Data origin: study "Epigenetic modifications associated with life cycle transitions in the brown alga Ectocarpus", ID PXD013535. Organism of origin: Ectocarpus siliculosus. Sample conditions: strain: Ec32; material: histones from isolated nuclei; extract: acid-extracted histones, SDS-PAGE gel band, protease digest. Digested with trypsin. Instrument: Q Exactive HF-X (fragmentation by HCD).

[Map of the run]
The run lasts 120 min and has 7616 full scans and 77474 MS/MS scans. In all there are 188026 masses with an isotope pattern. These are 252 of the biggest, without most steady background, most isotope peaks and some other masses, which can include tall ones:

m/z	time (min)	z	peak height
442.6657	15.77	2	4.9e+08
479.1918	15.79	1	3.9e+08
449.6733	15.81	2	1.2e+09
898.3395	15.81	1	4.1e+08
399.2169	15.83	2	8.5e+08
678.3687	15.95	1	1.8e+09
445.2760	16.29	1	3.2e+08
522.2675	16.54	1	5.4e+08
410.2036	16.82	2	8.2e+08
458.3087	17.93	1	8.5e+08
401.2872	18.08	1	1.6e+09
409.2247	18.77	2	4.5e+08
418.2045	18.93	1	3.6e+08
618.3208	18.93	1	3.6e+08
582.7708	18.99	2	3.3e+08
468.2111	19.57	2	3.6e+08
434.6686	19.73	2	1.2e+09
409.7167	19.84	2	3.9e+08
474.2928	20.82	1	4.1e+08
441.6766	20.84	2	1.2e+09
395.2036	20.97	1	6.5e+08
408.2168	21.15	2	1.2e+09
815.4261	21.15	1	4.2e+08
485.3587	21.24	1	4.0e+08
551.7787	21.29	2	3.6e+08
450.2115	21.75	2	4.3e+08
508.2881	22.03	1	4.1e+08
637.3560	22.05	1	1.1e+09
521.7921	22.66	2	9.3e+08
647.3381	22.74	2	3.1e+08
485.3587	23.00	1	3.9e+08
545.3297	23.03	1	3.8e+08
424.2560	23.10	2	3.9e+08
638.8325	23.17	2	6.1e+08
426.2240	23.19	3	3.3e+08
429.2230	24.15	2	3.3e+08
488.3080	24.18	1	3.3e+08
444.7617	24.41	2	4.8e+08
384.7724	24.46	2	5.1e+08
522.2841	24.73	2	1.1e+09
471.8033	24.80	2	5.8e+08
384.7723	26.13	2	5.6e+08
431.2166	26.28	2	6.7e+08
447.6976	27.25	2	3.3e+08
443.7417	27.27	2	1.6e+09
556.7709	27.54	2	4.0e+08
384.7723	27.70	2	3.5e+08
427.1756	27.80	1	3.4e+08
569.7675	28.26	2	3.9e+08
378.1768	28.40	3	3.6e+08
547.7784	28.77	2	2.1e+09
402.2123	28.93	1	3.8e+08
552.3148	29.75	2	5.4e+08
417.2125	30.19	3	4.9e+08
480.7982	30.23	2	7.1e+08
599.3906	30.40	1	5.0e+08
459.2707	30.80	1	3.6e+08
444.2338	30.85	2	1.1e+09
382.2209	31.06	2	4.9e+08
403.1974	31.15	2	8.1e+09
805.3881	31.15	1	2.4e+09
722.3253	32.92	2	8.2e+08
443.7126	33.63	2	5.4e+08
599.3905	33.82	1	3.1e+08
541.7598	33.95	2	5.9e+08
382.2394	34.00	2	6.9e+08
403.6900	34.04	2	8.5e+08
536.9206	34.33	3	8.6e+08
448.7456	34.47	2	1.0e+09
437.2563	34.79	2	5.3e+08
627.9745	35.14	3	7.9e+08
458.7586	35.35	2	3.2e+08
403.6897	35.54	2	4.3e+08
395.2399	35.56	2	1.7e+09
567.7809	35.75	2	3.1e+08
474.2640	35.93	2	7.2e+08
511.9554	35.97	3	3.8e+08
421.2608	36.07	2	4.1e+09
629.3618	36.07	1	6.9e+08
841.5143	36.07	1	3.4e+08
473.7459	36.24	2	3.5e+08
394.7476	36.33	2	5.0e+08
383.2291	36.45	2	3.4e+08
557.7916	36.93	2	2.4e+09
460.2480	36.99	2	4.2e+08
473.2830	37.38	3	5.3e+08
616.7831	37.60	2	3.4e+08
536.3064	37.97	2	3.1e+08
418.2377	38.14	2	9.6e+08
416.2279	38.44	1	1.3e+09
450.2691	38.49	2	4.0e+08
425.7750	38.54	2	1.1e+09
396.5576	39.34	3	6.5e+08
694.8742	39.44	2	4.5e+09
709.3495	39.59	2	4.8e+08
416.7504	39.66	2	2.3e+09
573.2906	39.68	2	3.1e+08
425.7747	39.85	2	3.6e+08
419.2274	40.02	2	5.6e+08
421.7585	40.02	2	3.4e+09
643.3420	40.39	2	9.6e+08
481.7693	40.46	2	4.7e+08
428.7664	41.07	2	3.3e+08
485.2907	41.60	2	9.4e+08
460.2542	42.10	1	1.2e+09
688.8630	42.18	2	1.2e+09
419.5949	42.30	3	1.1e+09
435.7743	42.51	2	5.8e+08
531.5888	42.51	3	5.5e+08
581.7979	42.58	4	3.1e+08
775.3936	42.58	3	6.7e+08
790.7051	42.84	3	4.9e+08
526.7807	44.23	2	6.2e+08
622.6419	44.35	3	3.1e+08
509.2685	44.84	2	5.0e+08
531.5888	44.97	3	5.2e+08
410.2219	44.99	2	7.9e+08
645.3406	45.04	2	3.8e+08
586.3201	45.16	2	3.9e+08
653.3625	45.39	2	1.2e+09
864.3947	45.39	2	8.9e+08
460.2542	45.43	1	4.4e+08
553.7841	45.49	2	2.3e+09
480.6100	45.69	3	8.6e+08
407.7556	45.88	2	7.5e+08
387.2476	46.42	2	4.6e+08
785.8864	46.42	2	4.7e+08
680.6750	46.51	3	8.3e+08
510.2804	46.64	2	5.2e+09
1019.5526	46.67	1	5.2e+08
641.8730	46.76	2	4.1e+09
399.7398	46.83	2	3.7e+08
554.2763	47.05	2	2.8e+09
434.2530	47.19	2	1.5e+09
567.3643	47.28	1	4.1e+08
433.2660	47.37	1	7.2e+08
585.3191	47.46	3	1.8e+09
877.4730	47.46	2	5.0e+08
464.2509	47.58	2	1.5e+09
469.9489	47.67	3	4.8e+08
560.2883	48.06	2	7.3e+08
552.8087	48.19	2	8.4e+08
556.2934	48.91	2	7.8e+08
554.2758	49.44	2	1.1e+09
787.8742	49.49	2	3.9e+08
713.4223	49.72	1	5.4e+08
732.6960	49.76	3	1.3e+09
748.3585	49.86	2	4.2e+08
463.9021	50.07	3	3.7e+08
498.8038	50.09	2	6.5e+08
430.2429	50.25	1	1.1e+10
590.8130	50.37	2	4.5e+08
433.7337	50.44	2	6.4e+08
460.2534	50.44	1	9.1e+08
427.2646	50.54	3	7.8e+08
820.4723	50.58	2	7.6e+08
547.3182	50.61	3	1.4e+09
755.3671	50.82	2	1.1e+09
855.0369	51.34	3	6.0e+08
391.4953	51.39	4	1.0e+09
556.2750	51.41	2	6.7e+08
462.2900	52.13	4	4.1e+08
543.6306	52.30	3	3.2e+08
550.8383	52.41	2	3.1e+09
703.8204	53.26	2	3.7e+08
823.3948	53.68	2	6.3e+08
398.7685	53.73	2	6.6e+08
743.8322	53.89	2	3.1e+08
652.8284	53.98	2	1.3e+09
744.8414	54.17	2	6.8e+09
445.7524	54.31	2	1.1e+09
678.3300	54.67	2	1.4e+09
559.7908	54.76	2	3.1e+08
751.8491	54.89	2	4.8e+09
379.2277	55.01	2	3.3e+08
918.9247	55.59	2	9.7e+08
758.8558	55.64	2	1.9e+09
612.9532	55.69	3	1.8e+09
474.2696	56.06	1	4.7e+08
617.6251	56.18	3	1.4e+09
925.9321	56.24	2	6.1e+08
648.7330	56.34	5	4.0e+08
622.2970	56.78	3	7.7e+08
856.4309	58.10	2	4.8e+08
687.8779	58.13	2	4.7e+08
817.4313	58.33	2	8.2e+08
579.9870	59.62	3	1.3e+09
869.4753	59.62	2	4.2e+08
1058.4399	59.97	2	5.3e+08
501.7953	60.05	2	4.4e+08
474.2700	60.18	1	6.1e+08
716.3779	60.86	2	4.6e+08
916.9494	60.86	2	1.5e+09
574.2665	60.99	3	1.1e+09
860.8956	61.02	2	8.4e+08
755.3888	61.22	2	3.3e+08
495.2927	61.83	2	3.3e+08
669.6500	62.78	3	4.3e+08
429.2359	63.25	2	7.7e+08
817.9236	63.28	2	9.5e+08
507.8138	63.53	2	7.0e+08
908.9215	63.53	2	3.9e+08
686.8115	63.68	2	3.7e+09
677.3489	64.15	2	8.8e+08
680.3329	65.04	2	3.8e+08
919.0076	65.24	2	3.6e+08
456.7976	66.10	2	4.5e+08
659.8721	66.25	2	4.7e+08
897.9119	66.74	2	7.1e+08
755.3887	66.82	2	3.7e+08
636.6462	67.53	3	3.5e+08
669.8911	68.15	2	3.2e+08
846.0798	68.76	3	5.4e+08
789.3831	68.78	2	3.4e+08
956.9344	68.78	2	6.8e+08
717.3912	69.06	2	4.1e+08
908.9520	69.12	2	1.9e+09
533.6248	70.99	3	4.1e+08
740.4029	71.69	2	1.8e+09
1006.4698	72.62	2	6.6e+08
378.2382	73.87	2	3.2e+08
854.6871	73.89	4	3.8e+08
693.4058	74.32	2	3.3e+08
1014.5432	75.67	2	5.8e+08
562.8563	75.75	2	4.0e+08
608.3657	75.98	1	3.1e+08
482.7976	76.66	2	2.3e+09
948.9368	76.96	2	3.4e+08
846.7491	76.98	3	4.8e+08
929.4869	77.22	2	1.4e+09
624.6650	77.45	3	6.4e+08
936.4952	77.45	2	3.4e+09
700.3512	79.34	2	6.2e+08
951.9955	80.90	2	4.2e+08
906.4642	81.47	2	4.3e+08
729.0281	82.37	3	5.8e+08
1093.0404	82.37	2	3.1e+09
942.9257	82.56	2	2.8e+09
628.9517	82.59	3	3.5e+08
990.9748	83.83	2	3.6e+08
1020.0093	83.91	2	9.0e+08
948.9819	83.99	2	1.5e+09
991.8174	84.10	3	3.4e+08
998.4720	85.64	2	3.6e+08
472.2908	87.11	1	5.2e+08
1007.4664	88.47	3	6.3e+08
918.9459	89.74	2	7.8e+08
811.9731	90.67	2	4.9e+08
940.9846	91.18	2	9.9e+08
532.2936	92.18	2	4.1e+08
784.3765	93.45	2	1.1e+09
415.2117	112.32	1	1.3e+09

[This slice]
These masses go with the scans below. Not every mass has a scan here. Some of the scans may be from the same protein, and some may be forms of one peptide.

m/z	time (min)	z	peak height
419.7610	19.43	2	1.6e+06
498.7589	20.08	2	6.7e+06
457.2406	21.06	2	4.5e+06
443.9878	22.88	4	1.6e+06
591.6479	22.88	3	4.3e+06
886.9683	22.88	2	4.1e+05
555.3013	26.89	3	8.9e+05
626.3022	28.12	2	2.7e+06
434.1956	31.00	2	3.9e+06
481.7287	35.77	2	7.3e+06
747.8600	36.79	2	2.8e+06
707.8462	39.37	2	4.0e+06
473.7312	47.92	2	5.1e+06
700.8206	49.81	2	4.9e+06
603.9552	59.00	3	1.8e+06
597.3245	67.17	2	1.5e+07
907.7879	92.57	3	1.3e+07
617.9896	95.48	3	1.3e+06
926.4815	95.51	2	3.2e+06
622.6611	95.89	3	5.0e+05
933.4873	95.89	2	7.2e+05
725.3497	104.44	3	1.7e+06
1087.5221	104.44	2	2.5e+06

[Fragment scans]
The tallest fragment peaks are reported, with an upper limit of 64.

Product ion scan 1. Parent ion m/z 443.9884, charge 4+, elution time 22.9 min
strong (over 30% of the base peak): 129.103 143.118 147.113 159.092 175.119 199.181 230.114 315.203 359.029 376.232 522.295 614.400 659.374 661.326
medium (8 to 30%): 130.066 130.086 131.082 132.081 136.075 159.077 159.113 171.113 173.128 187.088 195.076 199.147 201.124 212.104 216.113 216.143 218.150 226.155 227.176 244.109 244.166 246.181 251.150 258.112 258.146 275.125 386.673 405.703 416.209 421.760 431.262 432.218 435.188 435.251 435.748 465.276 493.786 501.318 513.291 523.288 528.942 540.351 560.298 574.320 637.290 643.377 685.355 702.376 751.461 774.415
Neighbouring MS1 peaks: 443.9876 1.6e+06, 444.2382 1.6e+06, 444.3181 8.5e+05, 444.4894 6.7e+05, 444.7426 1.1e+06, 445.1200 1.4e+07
Best hit: AVQTSGWGGSSSKPKPAK
Confidence: 0.99
Source protein: Uncharacterized protein (Esi_0161_0022, D7FLT4)
Annotated peaks: y1 = 147.113 | y2 = 218.150 | y3 = 315.203 | y5 = 540.351 | y8++ = 421.760 | y9++ = 465.276 | y10++ = 493.786 | y11++ = 522.295 | b2 = 171.113 | y1-H2O = 129.103 | y1-NH3 = 130.086 | y2-NH3 = 201.124 | y11-H2O++ = 513.291 | a2 = 143.118 | immonium W = 159.092

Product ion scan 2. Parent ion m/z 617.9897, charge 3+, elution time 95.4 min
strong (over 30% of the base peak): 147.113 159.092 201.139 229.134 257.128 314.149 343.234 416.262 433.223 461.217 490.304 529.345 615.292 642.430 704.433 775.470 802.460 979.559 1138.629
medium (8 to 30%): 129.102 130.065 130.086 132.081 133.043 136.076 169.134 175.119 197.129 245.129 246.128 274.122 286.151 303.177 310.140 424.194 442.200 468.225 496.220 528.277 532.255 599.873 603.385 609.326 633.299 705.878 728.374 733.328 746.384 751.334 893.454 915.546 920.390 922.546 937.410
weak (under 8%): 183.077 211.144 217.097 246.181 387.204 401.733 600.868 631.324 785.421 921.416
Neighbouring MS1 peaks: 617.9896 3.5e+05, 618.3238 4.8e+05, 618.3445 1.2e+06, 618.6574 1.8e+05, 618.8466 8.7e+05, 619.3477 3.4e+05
Best hit: QANQPPDWIC(cam)LLLQR
Confidence: 0.99
Source protein: Uncharacterized protein (Esi_0161_0022, D7FLT4)
Annotated peaks: y1 = 175.119 | y2 = 303.177 | y3 = 416.262 | y4 = 529.345 | y5 = 642.430 | y6 = 802.460 | y6++ = 401.733 | y7 = 915.546 | y11++ = 705.878 | b3 = 314.149 | b4 = 442.200 | b7 = 751.334 | b8 = 937.410 | b2-NH3 = 183.077 | b4-H2O = 424.194 | b7-H2O = 733.328 | b8-NH3 = 920.390 | a3 = 286.151 | internal PPD = 310.140 | internal IC(cam)L = 387.204 | internal PPDW = 496.220 | immonium C(cam) = 133.043 | immonium W = 159.092

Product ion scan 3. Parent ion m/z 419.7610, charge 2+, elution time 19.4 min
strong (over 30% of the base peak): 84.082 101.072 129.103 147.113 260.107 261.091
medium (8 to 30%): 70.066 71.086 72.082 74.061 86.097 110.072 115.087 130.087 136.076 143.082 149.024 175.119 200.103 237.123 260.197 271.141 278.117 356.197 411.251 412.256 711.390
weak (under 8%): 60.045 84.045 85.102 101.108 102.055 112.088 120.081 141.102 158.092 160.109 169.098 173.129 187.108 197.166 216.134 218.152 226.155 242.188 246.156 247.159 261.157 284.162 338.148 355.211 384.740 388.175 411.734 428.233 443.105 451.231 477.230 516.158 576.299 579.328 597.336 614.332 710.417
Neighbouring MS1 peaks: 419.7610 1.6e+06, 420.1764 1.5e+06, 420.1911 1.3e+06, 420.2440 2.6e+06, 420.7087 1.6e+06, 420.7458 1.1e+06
Best hit: KLEAHLK
Confidence: 0.90
Source protein: Uncharacterized protein (Esi_0161_0022, D7FLT4)
Annotated peaks: y1 = 147.113 | y2 = 260.197 | y5 = 597.336 | y6 = 710.417 | b2 = 242.188 | b5 = 579.328 | y1-H2O = 129.103 | y1-NH3 = 130.087 | a1 = 101.108 | parent-NH3++ = 411.251 | immonium E-H2O = 84.045 | immonium K-NH3 = 84.082 | immonium L/I = 86.097 | immonium E = 102.055 | immonium H = 110.072
Likely also present: KPAMPPAK [z=2] - y2 = 218.152 | b2 = 226.155 | y4 = 412.256 | b4 = 428.233 | y6 = 614.332 | y7 = 711.390

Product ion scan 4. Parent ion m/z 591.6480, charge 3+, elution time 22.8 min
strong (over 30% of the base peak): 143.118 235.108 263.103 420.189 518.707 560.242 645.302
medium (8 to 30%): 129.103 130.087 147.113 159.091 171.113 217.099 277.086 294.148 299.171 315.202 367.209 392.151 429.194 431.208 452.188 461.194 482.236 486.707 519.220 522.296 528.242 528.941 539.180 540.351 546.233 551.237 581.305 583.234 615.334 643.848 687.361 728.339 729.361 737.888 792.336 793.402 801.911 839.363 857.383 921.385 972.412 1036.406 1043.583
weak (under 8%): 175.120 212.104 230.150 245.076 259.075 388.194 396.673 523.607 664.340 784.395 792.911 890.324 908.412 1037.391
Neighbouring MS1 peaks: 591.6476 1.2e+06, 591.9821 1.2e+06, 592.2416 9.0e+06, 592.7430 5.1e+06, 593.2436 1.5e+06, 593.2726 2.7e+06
The same neutral mass as scan 1, in a different charge state and at about the same time. The peaks in common include scan 1's b2, y1, y3, y5 and y11++.
Best hit: AVQTSGWGGSSSKPKPAK
Confidence: 0.99
Source protein: Uncharacterized protein (Esi_0161_0022, D7FLT4)
Annotated peaks: y1 = 147.113 | y3 = 315.202 | y5 = 540.351 | y11 = 1043.583 | y11++ = 522.296 | y12++ = 615.334 | y13++ = 643.848 | y14++ = 687.361 | y15++ = 737.888 | y16++ = 801.911 | b2 = 171.113 | b3 = 299.171 | y1-H2O = 129.103 | y1-NH3 = 130.087 | y16-H2O++ = 792.911 | y16-NH3++ = 793.402 | a2 = 143.118 | immonium W = 159.091
Likely also present: FDEM(ox)VDHM(ox)K [z=2] - b2 = 263.103 | y2 = 294.148 | y3 = 431.208 | b4 = 539.180 | y4 = 546.233 | y5 = 645.302 | y6 = 792.336 | y7 = 921.385 | y8 = 1036.406

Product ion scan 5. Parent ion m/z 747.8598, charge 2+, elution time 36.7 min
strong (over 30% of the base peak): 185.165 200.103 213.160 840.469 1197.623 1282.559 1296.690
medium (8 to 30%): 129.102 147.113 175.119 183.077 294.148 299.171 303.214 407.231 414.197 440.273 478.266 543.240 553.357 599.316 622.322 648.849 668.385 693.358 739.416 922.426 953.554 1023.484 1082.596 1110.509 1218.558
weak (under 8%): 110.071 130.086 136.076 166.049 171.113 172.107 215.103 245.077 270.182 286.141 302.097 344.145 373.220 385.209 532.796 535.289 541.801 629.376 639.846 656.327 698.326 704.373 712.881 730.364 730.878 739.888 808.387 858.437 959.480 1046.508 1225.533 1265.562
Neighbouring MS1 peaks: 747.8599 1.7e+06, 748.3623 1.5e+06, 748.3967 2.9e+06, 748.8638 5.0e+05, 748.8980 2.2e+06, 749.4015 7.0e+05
Best hit: VIGDSTNDASQLM(ox)K
Confidence: 0.99
Source protein: Flagellar outer arm dynein 14 kDa light chain LC5 (Esi_0164_0065, D7FM89)
Annotated peaks: y1 = 147.113 | y2 = 294.148 | y3 = 407.231 | y4 = 535.289 | y5 = 622.322 | y6 = 693.358 | y7 = 808.387 | y8 = 922.426 | y9 = 1023.484 | y10 = 1110.509 | y11 = 1225.533 | y12 = 1282.559 | y13++ = 698.326 | b2 = 213.160 | b3 = 270.182 | b4 = 385.209 | y1-H2O = 129.102 | y1-NH3 = 130.086 | y8-CH4SO = 858.437 | y9-CH4SO = 959.480 | y10-CH4SO = 1046.508 | y12-CH4SO = 1218.558 | a2 = 185.165 | internal IGD = 286.141
Likely also present: AQVDELTADLHKR [z=2] - y1 = 175.119 | b2 = 200.103 | b3 = 299.171 | y2 = 303.214 | b4 = 414.197 | y3 = 440.273 | b5 = 543.240 | y4 = 553.357 | b6 = 656.327 | y5 = 668.385 | y6 = 739.416 | y7 = 840.469 | y8 = 953.554 | y9 = 1082.596 | y10 = 1197.623 | y11 = 1296.690

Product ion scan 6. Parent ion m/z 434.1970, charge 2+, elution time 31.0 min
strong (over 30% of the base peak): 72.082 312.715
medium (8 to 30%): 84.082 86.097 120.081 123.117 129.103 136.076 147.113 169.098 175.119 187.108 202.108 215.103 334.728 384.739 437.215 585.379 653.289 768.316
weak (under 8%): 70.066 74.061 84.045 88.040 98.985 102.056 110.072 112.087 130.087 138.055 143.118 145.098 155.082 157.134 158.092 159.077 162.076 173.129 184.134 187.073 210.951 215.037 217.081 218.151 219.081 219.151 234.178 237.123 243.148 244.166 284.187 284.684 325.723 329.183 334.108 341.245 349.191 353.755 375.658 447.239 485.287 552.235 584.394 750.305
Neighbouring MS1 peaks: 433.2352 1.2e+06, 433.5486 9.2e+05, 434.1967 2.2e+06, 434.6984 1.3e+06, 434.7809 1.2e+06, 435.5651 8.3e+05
Best hit: VDTDFDR
Confidence: 0.99
Source protein: Calmodulin (Esi_0019_0013, D8LH46)
Annotated peaks: y1 = 175.119 | y3 = 437.215 | y5 = 653.289 | y6 = 768.316 | b2 = 215.103 | y1-NH3 = 158.092 | y6-H2O = 750.305 | y6-H2O++ = 375.658 | a2 = 187.108 | immonium V = 72.082 | immonium T = 74.061 | immonium D = 88.040 | immonium R-NH3 = 112.087 | immonium F = 120.081

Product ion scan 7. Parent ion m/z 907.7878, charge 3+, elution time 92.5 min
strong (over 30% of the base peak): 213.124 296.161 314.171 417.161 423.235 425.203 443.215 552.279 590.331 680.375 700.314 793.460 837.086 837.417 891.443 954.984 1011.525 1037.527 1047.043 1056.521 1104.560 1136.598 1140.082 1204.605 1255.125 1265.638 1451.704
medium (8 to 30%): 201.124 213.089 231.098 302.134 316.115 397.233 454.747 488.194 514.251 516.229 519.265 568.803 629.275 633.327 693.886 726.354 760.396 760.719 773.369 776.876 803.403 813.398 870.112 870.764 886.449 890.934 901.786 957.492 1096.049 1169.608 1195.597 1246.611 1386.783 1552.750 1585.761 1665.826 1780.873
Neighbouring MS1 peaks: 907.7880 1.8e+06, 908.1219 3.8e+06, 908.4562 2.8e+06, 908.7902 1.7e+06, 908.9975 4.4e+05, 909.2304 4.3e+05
Best hit: (ac)-AVTEADAIKDLTGEEVEDLKETFR
Confidence: 0.99
Source protein: Calmodulin (Esi_0019_0013, D8LH46)
Annotated peaks: y3 = 423.235 | y4 = 552.279 | y5 = 680.375 | y6 = 793.460 | y6++ = 397.233 | y7++ = 454.747 | y8 = 1037.527 | y8++ = 519.265 | y9 = 1136.598 | y9++ = 568.803 | y10 = 1265.638 | y10++ = 633.327 | y12 = 1451.704 | y12++ = 726.354 | y13 = 1552.750 | y13++ = 776.876 | y14 = 1665.826 | y15 = 1780.873 | y15++ = 890.934 | y16++ = 954.984 | y17++ = 1011.525 | y18++ = 1047.043 | y19++ = 1104.560 | y20++ = 1140.082 | y21++ = 1204.605 | y21+++ = 803.403 | y22++ = 1255.125 | y22+++ = 837.086 | y23+++ = 870.112 | b2 = 213.124 | b3 = 314.171 | b4 = 443.215 | b5 = 514.251 | b6 = 629.275 | b7 = 700.314 | b8 = 813.398 | b10 = 1056.521 | b11 = 1169.608 | b15 = 1585.761 | y19-NH3++ = 1096.049 | y21-H2O++ = 1195.597 | y22-NH3++ = 1246.611 | b3-H2O = 296.161 | b4-H2O = 425.203 | parent-H2O+++ = 901.786 | internal VT = 201.124 | internal TE-H2O = 213.089 | internal TE = 231.098 | internal TEA = 302.134 | internal EAD = 316.115 | internal TEAD = 417.161 | y22+++ isotope = 837.417 | y15++ isotope = 891.443

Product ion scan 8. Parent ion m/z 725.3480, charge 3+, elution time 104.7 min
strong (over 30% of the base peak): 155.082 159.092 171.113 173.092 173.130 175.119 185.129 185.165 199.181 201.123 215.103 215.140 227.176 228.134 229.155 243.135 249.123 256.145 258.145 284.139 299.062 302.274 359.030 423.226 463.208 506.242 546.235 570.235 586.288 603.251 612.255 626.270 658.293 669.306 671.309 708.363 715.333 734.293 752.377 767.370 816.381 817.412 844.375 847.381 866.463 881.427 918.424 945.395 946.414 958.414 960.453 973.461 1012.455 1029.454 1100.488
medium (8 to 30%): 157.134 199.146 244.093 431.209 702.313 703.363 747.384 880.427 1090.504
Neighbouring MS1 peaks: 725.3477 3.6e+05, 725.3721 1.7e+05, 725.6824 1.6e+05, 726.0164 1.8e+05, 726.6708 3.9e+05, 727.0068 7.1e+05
Best hit: LLPWFDGMLAANEEYFEK selected as M+1
Confidence: 0.90
Source protein: fructose-bisphosphate aldolase (Esi_0138_0072, D7FJY2)
Annotated peaks: y3 = 423.226 | y4 = 586.288 | y5 = 715.333 | y6 = 844.375 | y7 = 958.414 | y8 = 1029.454 | y9 = 1100.488 | b2 = 227.176 | b8 = 960.453 | y2-H2O = 258.145 | a2 = 199.181 | internal PWF = 431.209 | internal PWFD = 546.235 | internal PWFDGM = 734.293 | immonium W = 159.092

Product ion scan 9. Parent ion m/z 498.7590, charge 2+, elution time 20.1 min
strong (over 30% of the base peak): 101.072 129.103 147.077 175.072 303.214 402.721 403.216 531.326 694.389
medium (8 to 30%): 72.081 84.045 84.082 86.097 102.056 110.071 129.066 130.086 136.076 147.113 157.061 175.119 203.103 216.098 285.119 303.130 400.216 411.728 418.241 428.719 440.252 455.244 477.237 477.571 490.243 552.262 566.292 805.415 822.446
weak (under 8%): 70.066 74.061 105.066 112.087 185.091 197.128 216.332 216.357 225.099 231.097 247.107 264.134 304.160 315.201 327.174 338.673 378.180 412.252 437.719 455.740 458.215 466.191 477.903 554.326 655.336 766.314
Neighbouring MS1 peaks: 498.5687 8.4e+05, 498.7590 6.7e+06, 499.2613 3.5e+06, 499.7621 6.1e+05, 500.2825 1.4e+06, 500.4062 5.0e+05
Best hit: SSQYLDRK
Confidence: 0.99
Source protein: Uncharacterized protein (Esi_0161_0022, D7FLT4)
Annotated peaks: y1 = 147.113 | y2 = 303.214 | y3 = 418.241 | y4 = 531.326 | y5 = 694.389 | y6 = 822.446 | y6++ = 411.728 | y7++ = 455.244 | b2 = 175.072 | b3 = 303.130 | b4 = 466.191 | y1-H2O = 129.103 | y1-NH3 = 130.086 | y6-NH3 = 805.415 | y6-H2O++ = 402.721 | y6-NH3++ = 403.216 | b2-H2O = 157.061 | b3-H2O = 285.119 | a2 = 147.077 | parent-NH3++ = 490.243 | internal SQ = 216.098 | immonium Q-NH3 = 84.045 | immonium K-NH3 = 84.082 | immonium L/I = 86.097 | immonium Q = 101.072 | immonium R-NH3 = 112.087 | immonium Y = 136.076

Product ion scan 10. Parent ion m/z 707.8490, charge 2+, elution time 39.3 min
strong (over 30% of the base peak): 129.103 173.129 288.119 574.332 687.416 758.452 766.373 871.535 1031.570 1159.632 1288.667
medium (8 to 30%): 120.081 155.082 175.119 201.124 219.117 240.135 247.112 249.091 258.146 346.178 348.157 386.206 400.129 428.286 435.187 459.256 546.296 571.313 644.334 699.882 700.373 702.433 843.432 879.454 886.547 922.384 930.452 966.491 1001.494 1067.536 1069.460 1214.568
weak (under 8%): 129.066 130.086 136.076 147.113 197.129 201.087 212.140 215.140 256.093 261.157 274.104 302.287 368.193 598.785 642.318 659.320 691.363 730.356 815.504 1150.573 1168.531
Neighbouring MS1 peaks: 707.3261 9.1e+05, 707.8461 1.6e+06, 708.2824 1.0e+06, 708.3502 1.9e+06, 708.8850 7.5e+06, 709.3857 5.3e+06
Best hit: TVM(ox)TSLGYSPTNK
Confidence: 0.99
Source protein: Calmodulin (Esi_0019_0013, D8LH46)
Annotated peaks: y1 = 147.113 | y2 = 261.157 | y4 = 459.256 | y5 = 546.296 | y7 = 766.373 | y8 = 879.454 | y9 = 966.491 | y10 = 1067.536 | y11 = 1214.568 | b2 = 201.124 | b3 = 348.157 | y1-H2O = 129.103 | y1-NH3 = 130.086 | y6-H2O++ = 346.178 | y11-CH4SO = 1150.573 | y11-H2O++ = 598.785 | a2 = 173.129 | internal SLG-H2O = 240.135 | internal SLG = 258.146 | immonium Y = 136.076

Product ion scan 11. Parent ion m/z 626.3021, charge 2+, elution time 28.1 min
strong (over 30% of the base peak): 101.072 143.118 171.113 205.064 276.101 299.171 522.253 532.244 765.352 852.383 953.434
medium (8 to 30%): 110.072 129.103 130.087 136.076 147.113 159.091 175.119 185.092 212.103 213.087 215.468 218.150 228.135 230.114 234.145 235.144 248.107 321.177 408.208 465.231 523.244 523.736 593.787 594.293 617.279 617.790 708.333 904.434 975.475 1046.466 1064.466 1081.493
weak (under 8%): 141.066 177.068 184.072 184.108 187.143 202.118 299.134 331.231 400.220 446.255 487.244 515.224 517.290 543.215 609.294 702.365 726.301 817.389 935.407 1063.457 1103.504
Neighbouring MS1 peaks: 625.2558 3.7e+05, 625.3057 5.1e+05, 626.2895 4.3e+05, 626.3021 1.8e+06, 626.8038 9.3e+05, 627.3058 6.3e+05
Against scan 4, the neutral mass is about 521.33 Da lighter. Shared peaks include that scan's b2, b3 and y1. Moved by the same mass: that scan's y11 to 522.253 (y6 here).
Best hit: AVQTSGWGGSSSK
Confidence: 0.99
Source protein: Uncharacterized protein (Esi_0161_0022, D7FLT4)
Annotated peaks: y1 = 147.113 | y2 = 234.145 | y3 = 321.177 | y4 = 408.208 | y5 = 465.231 | y6 = 522.253 | y7 = 708.333 | y8 = 765.352 | y9 = 852.383 | y10 = 953.434 | y11 = 1081.493 | b2 = 171.113 | b3 = 299.171 | b4 = 400.220 | y1-H2O = 129.103 | y1-NH3 = 130.087 | y11-NH3 = 1064.466 | y11-H2O++ = 532.244 | a2 = 143.118 | parent-NH3++ = 617.790 | internal QT-CO = 202.118 | internal QT-H2O = 212.103 | internal VQ = 228.135 | internal QT = 230.114 | immonium Q = 101.072 | immonium W = 159.091

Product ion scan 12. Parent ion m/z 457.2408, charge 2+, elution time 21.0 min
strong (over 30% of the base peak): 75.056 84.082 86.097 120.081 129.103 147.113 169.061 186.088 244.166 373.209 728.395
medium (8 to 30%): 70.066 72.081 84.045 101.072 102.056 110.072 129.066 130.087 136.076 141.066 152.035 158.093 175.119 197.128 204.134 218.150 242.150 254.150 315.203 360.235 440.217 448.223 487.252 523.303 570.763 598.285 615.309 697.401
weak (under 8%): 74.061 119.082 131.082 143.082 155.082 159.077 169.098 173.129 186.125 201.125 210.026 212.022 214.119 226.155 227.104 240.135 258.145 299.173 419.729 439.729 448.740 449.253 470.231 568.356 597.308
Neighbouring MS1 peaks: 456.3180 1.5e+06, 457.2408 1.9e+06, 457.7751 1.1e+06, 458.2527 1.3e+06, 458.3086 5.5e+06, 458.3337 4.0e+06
Best hit: GQLQNPEK
Confidence: 0.99
Source protein: Uncharacterized protein (Esi_0161_0022, D7FLT4)
Annotated peaks: y1 = 147.113 | y3 = 373.209 | y4 = 487.252 | y5 = 615.309 | y6 = 728.395 | b2 = 186.088 | b3 = 299.173 | y1-H2O = 129.103 | y1-NH3 = 130.087 | y2-H2O = 258.145 | y5-NH3 = 598.285 | y7-H2O++ = 419.729 | b2-NH3 = 169.061 | a2 = 158.093 | internal PE = 227.104 | internal QL = 242.150 | immonium P = 70.066 | immonium E-H2O = 84.045 | immonium K-NH3 = 84.082 | immonium L/I = 86.097 | immonium Q = 101.072 | immonium E = 102.056

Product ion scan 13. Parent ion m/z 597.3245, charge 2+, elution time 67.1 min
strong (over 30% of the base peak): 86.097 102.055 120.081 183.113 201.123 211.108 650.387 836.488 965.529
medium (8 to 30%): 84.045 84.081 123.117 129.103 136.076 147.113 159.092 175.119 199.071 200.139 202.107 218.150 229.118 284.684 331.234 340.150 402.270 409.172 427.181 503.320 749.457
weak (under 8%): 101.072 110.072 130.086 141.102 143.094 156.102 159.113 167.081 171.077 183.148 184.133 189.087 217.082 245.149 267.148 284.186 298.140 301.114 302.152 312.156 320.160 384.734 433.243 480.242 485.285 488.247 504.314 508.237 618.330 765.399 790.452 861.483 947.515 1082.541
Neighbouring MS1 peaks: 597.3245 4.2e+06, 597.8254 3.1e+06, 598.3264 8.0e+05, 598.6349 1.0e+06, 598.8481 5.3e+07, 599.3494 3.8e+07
Best hit: EVESVFTALAK
Confidence: 0.99
Source protein: Uncharacterized protein (Esi_0161_0022, D7FLT4)
Annotated peaks: y1 = 147.113 | y2 = 218.150 | y3 = 331.234 | y4 = 402.270 | y5 = 503.320 | y6 = 650.387 | y7 = 749.457 | y8 = 836.488 | y9 = 965.529 | b2 = 229.118 | y1-H2O = 129.103 | y1-NH3 = 130.086 | y2-H2O = 200.139 | y9-H2O = 947.515 | b2-H2O = 211.108 | b3-H2O = 340.150 | b4-H2O = 427.181 | a1 = 102.055 | a2 = 201.123 | internal ES-CO = 189.087 | internal ES-H2O = 199.071 | internal ES = 217.082 | internal FTA-H2O = 302.152 | internal FTA = 320.160 | internal FTAL = 433.243 | immonium E-H2O = 84.045 | immonium K-NH3 = 84.081 | immonium L/I = 86.097 | immonium F = 120.081

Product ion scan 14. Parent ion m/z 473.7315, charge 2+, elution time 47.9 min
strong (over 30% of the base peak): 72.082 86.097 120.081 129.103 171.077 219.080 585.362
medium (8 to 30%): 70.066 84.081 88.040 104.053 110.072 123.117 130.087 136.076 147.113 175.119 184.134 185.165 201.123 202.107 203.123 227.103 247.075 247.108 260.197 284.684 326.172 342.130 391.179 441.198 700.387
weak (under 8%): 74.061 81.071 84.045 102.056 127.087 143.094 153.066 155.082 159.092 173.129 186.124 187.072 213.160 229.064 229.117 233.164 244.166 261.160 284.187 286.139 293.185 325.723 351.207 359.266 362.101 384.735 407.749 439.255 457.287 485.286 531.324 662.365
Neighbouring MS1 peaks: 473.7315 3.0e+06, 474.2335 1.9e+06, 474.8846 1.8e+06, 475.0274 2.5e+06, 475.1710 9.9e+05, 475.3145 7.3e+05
Best hit: DMDPEVLK
Confidence: 0.99
Source protein: Uncharacterized protein (Esi_0161_0022, D7FLT4)
Annotated peaks: y1 = 147.113 | y2 = 260.197 | y3 = 359.266 | y5 = 585.362 | y5++ = 293.185 | y6 = 700.387 | b2 = 247.075 | b3 = 362.101 | y1-H2O = 129.103 | y1-NH3 = 130.087 | b2-H2O = 229.064 | a1 = 88.040 | a2 = 219.080 | internal VL-CO = 185.165 | internal EV-CO = 201.123 | internal VL = 213.160 | internal PE = 227.103 | internal EV = 229.117 | internal PEV = 326.172 | internal DPE = 342.130 | internal PEVL = 439.255 | internal DPEV = 441.198 | immonium P = 70.066 | immonium V = 72.082 | immonium E-H2O = 84.045 | immonium K-NH3 = 84.081 | immonium L/I = 86.097 | immonium E = 102.056 | immonium M = 104.053

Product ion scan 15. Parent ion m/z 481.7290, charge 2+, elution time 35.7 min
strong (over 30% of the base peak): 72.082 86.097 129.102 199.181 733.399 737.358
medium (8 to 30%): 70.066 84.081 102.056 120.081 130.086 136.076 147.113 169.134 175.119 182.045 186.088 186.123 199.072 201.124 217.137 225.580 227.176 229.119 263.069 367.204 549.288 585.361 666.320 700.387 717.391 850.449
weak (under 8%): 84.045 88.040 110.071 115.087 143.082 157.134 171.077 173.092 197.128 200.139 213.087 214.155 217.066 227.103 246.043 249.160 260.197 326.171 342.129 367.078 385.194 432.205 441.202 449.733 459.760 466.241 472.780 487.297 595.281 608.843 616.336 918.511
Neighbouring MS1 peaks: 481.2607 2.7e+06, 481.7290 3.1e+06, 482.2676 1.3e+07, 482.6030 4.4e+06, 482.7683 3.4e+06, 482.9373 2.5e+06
Against scan 14, the neutral mass is about 16.00 Da heavier. Shared peaks include that scan's y1, y2, y5 and y6. Moved by the same mass: that scan's b2 to 263.069.
Best hit: DM(ox)DPEVLK
Confidence: 0.98
Source protein: Uncharacterized protein (Esi_0161_0022, D7FLT4)
Annotated peaks: y1 = 147.113 | y2 = 260.197 | y5 = 585.361 | y6 = 700.387 | b2 = 263.069 | y1-H2O = 129.102 | y1-NH3 = 130.086 | b2-CH4SO = 199.072 | a1 = 88.040 | parent-CH4SO++ = 449.733 | internal PEV = 326.171 | internal DPE = 342.129 | immonium P = 70.066 | immonium V = 72.082 | immonium E-H2O = 84.045 | immonium K-NH3 = 84.081 | immonium L/I = 86.097 | immonium E = 102.056

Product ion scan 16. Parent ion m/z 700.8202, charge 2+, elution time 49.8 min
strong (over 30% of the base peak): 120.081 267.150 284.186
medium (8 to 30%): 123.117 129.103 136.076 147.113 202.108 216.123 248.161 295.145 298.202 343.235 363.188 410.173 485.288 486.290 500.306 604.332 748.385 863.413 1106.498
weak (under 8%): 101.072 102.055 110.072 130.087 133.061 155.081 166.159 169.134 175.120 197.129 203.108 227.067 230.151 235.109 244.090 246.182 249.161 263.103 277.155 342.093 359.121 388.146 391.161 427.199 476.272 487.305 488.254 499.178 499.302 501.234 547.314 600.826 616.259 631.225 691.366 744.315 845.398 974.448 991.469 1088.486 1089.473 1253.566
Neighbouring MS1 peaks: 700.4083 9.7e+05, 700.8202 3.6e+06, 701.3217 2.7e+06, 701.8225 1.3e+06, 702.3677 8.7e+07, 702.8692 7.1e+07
Best hit: FFDQDGSGAIDTK
Confidence: 0.99
Source protein: Calmodulin (Esi_0019_0013, D8LH46)
Annotated peaks: y1 = 147.113 | y2 = 248.161 | y3 = 363.188 | y4 = 476.272 | y5 = 547.314 | y6 = 604.332 | y7 = 691.366 | y8 = 748.385 | y9 = 863.413 | y10 = 991.469 | y11 = 1106.498 | y12 = 1253.566 | b2 = 295.145 | b3 = 410.173 | y1-H2O = 129.103 | y1-NH3 = 130.087 | y2-H2O = 230.151 | y9-H2O = 845.398 | y10-NH3 = 974.448 | y11-H2O = 1088.486 | y11-NH3 = 1089.473 | a2 = 267.150 | internal FD-CO = 235.109 | internal FD = 263.103 | internal DQD = 359.121 | internal QDGS = 388.146 | internal FDQ = 391.161 | immonium Q = 101.072 | immonium F = 120.081

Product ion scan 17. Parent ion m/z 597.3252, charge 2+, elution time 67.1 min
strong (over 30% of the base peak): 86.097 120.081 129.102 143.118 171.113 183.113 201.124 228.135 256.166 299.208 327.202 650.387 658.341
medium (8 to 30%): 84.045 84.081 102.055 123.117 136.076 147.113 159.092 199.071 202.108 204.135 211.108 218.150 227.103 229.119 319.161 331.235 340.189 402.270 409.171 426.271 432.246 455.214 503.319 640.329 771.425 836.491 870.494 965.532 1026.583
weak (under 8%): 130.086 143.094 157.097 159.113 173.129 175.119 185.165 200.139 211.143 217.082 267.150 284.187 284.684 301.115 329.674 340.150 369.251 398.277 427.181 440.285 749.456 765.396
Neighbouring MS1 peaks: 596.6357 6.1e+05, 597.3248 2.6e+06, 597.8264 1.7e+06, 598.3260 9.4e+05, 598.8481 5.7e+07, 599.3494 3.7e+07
The same precursor as scan 13 and at about the same time. The peaks in common include that scan's y2, y3, y4, y5, y6, y7, y8 and y9.
Best hit: EVESVFTALAK
Confidence: 0.99
Source protein: Uncharacterized protein (Esi_0161_0022, D7FLT4)
Annotated peaks: y1 = 147.113 | y2 = 218.150 | y3 = 331.235 | y4 = 402.270 | y5 = 503.319 | y6 = 650.387 | y7 = 749.456 | y8 = 836.491 | y9 = 965.532 | b2 = 229.119 | y1-H2O = 129.102 | y1-NH3 = 130.086 | y2-H2O = 200.139 | b2-H2O = 211.108 | b3-H2O = 340.150 | b4-H2O = 427.181 | a1 = 102.055 | a2 = 201.124 | internal ALA = 256.166 | immonium E-H2O = 84.045 | immonium K-NH3 = 84.081 | immonium L/I = 86.097 | immonium F = 120.081

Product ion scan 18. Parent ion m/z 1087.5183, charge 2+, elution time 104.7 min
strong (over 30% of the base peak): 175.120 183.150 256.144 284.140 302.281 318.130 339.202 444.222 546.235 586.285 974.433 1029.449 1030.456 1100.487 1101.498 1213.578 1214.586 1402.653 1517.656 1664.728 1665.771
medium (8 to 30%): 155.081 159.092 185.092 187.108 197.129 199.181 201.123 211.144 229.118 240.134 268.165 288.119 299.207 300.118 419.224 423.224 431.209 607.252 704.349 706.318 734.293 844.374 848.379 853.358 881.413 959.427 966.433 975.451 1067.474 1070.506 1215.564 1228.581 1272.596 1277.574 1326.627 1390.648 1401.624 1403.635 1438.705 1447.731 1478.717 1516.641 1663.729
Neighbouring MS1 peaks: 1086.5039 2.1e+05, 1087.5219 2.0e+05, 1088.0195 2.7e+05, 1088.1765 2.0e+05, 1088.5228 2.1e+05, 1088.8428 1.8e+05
Best hit: LLPWFDGMLAANEEYFEK selected as M+1
Confidence: 0.90
Source protein: fructose-bisphosphate aldolase (Esi_0138_0072, D7FJY2)
Annotated peaks: y3 = 423.224 | y4 = 586.285 | y6 = 844.374 | y8 = 1029.449 | y9 = 1100.487 | y10 = 1213.578 | y12 = 1401.624 | y14 = 1663.729 | a2 = 199.181 | immonium W = 159.092 | y8 isotope = 1030.456 | y9 isotope = 1101.498 | y10 isotope = 1214.586 | y14 isotope = 1664.728

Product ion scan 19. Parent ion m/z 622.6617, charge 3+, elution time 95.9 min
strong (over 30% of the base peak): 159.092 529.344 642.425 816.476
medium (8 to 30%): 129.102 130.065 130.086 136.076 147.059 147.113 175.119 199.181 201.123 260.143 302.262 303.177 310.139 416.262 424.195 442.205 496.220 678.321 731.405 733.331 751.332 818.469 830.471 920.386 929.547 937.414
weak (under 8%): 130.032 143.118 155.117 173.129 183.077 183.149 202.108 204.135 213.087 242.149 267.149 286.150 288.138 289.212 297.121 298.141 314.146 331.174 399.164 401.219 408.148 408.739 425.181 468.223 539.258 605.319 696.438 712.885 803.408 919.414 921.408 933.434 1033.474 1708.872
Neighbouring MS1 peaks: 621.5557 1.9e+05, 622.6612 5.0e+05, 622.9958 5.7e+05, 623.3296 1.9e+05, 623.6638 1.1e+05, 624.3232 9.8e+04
Against scan 2, this peptide measures about 14.02 Da heavier. Recurring here: scan 2's b4, b7, b8, y1, y2, y3, y4 and y5. Shifted by that mass, divided by the ion's charge: that scan's y6 to 816.476, y6++ to 408.739, y7 to 929.547, y11++ to 712.885.
Best hit: QANQPPDWIC(pam)LLLQR
Confidence: 0.90
Source protein: Uncharacterized protein (Esi_0161_0022, D7FLT4)
Annotated peaks: y1 = 175.119 | y2 = 303.177 | y3 = 416.262 | y4 = 529.344 | y5 = 642.425 | y6 = 816.476 | y6++ = 408.739 | y7 = 929.547 | y11++ = 712.885 | b3 = 314.146 | b4 = 442.205 | b5 = 539.258 | b7 = 751.332 | b8 = 937.414 | b2-NH3 = 183.077 | b3-NH3 = 297.121 | b4-H2O = 424.195 | b4-NH3 = 425.181 | b7-H2O = 733.331 | b8-H2O = 919.414 | b8-NH3 = 920.386 | b9-NH3 = 1033.474 | a3 = 286.150 | internal PD = 213.087 | internal LQ = 242.149 | internal IC(pam)-CO = 260.143 | internal IC(pam) = 288.138 | internal PPD = 310.139 | internal PDW = 399.164 | internal IC(pam)L = 401.219 | internal PPDW = 496.220 | immonium W = 159.092

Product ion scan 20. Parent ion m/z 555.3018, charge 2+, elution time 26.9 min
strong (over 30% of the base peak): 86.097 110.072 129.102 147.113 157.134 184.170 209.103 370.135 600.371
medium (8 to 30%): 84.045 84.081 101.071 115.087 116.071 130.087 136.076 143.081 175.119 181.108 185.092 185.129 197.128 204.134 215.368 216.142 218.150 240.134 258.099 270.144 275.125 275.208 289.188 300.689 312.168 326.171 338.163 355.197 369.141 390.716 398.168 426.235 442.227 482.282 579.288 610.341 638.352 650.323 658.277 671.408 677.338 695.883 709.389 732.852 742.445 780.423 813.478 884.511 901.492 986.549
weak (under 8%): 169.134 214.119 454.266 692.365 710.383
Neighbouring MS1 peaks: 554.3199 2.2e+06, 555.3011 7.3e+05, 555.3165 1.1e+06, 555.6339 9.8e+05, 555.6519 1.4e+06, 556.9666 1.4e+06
Best hit: unknown

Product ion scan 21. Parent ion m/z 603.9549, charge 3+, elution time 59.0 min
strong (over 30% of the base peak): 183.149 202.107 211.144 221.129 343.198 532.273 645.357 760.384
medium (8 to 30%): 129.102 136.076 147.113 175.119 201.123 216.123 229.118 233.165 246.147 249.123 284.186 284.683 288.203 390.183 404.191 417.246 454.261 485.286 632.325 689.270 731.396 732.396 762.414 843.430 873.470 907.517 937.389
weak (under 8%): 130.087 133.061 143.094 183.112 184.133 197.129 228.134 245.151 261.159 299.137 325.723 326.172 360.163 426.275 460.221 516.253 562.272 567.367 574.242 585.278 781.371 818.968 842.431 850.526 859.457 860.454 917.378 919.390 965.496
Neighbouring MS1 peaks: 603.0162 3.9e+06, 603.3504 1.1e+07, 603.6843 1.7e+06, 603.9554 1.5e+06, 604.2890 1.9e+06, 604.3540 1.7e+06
Best hit: TFDKDGSGEIDLDELR
Confidence: 0.99
Source protein: Calmodulin (Esi_0019_0013, D8LH46)
Annotated peaks: y1 = 175.119 | y2 = 288.203 | y3 = 417.246 | y4 = 532.273 | y5 = 645.357 | y6 = 760.384 | y7 = 873.470 | y14++ = 781.371 | b2 = 249.123 | b9 = 937.389 | a2 = 221.129

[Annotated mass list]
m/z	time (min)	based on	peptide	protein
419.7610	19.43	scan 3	KLEAHLK	Uncharacterized protein (D7FLT4)
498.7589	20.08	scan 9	SSQYLDRK	Uncharacterized protein (D7FLT4)
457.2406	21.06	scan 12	GQLQNPEK	Uncharacterized protein (D7FLT4)
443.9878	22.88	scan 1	AVQTSGWGGSSSKPKPAK	Uncharacterized protein (D7FLT4)
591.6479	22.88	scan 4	AVQTSGWGGSSSKPKPAK	Uncharacterized protein (D7FLT4)
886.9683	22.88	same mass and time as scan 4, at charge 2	AVQTSGWGGSSSKPKPAK	Uncharacterized protein (D7FLT4)
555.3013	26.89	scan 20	unknown	-
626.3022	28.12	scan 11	AVQTSGWGGSSSK	Uncharacterized protein (D7FLT4)
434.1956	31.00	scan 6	VDTDFDR	Calmodulin (D8LH46)
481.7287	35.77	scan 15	DM(ox)DPEVLK	Uncharacterized protein (D7FLT4)
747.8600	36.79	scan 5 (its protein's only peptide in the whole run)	VIGDSTNDASQLM(ox)K	Flagellar outer arm dynein 14 kDa light chain LC5 (D7FM89) (rests on one peptide)
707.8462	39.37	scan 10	TVM(ox)TSLGYSPTNK	Calmodulin (D8LH46)
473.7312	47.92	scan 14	DMDPEVLK	Uncharacterized protein (D7FLT4)
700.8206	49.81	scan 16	FFDQDGSGAIDTK	Calmodulin (D8LH46)
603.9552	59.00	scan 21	TFDKDGSGEIDLDELR	Calmodulin (D8LH46)
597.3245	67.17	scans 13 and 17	EVESVFTALAK	Uncharacterized protein (D7FLT4)
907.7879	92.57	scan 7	(ac)-AVTEADAIKDLTGEEVEDLKETFR	Calmodulin (D8LH46)
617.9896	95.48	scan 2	QANQPPDWIC(cam)LLLQR	Uncharacterized protein (D7FLT4)
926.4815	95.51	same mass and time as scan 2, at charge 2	QANQPPDWIC(cam)LLLQR	Uncharacterized protein (D7FLT4)
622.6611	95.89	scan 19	QANQPPDWIC(pam)LLLQR	Uncharacterized protein (D7FLT4)
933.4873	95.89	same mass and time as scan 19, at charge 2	QANQPPDWIC(pam)LLLQR	Uncharacterized protein (D7FLT4)
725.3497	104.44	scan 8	LLPWFDGMLAANEEYFEK selected as M+1	fructose-bisphosphate aldolase (D7FJY2)
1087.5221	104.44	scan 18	LLPWFDGMLAANEEYFEK selected as M+1	fructose-bisphosphate aldolase (D7FJY2)

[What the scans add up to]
- Scans 1, 2, 3, 4, 9, 11, 12, 13, 14, 15, 17 and 19: 8 peptides of Uncharacterized protein (Esi_0161_0022, D7FLT4). These scans cover residues 11-21, 27-48, 64-78 and 91-116 of its 172 residues.
- Scans 6, 7, 10, 16 and 21: 5 peptides of Calmodulin (Esi_0019_0013, D8LH46). These scans cover residues 2-54, 85-91 and 99-111 of its 155 residues.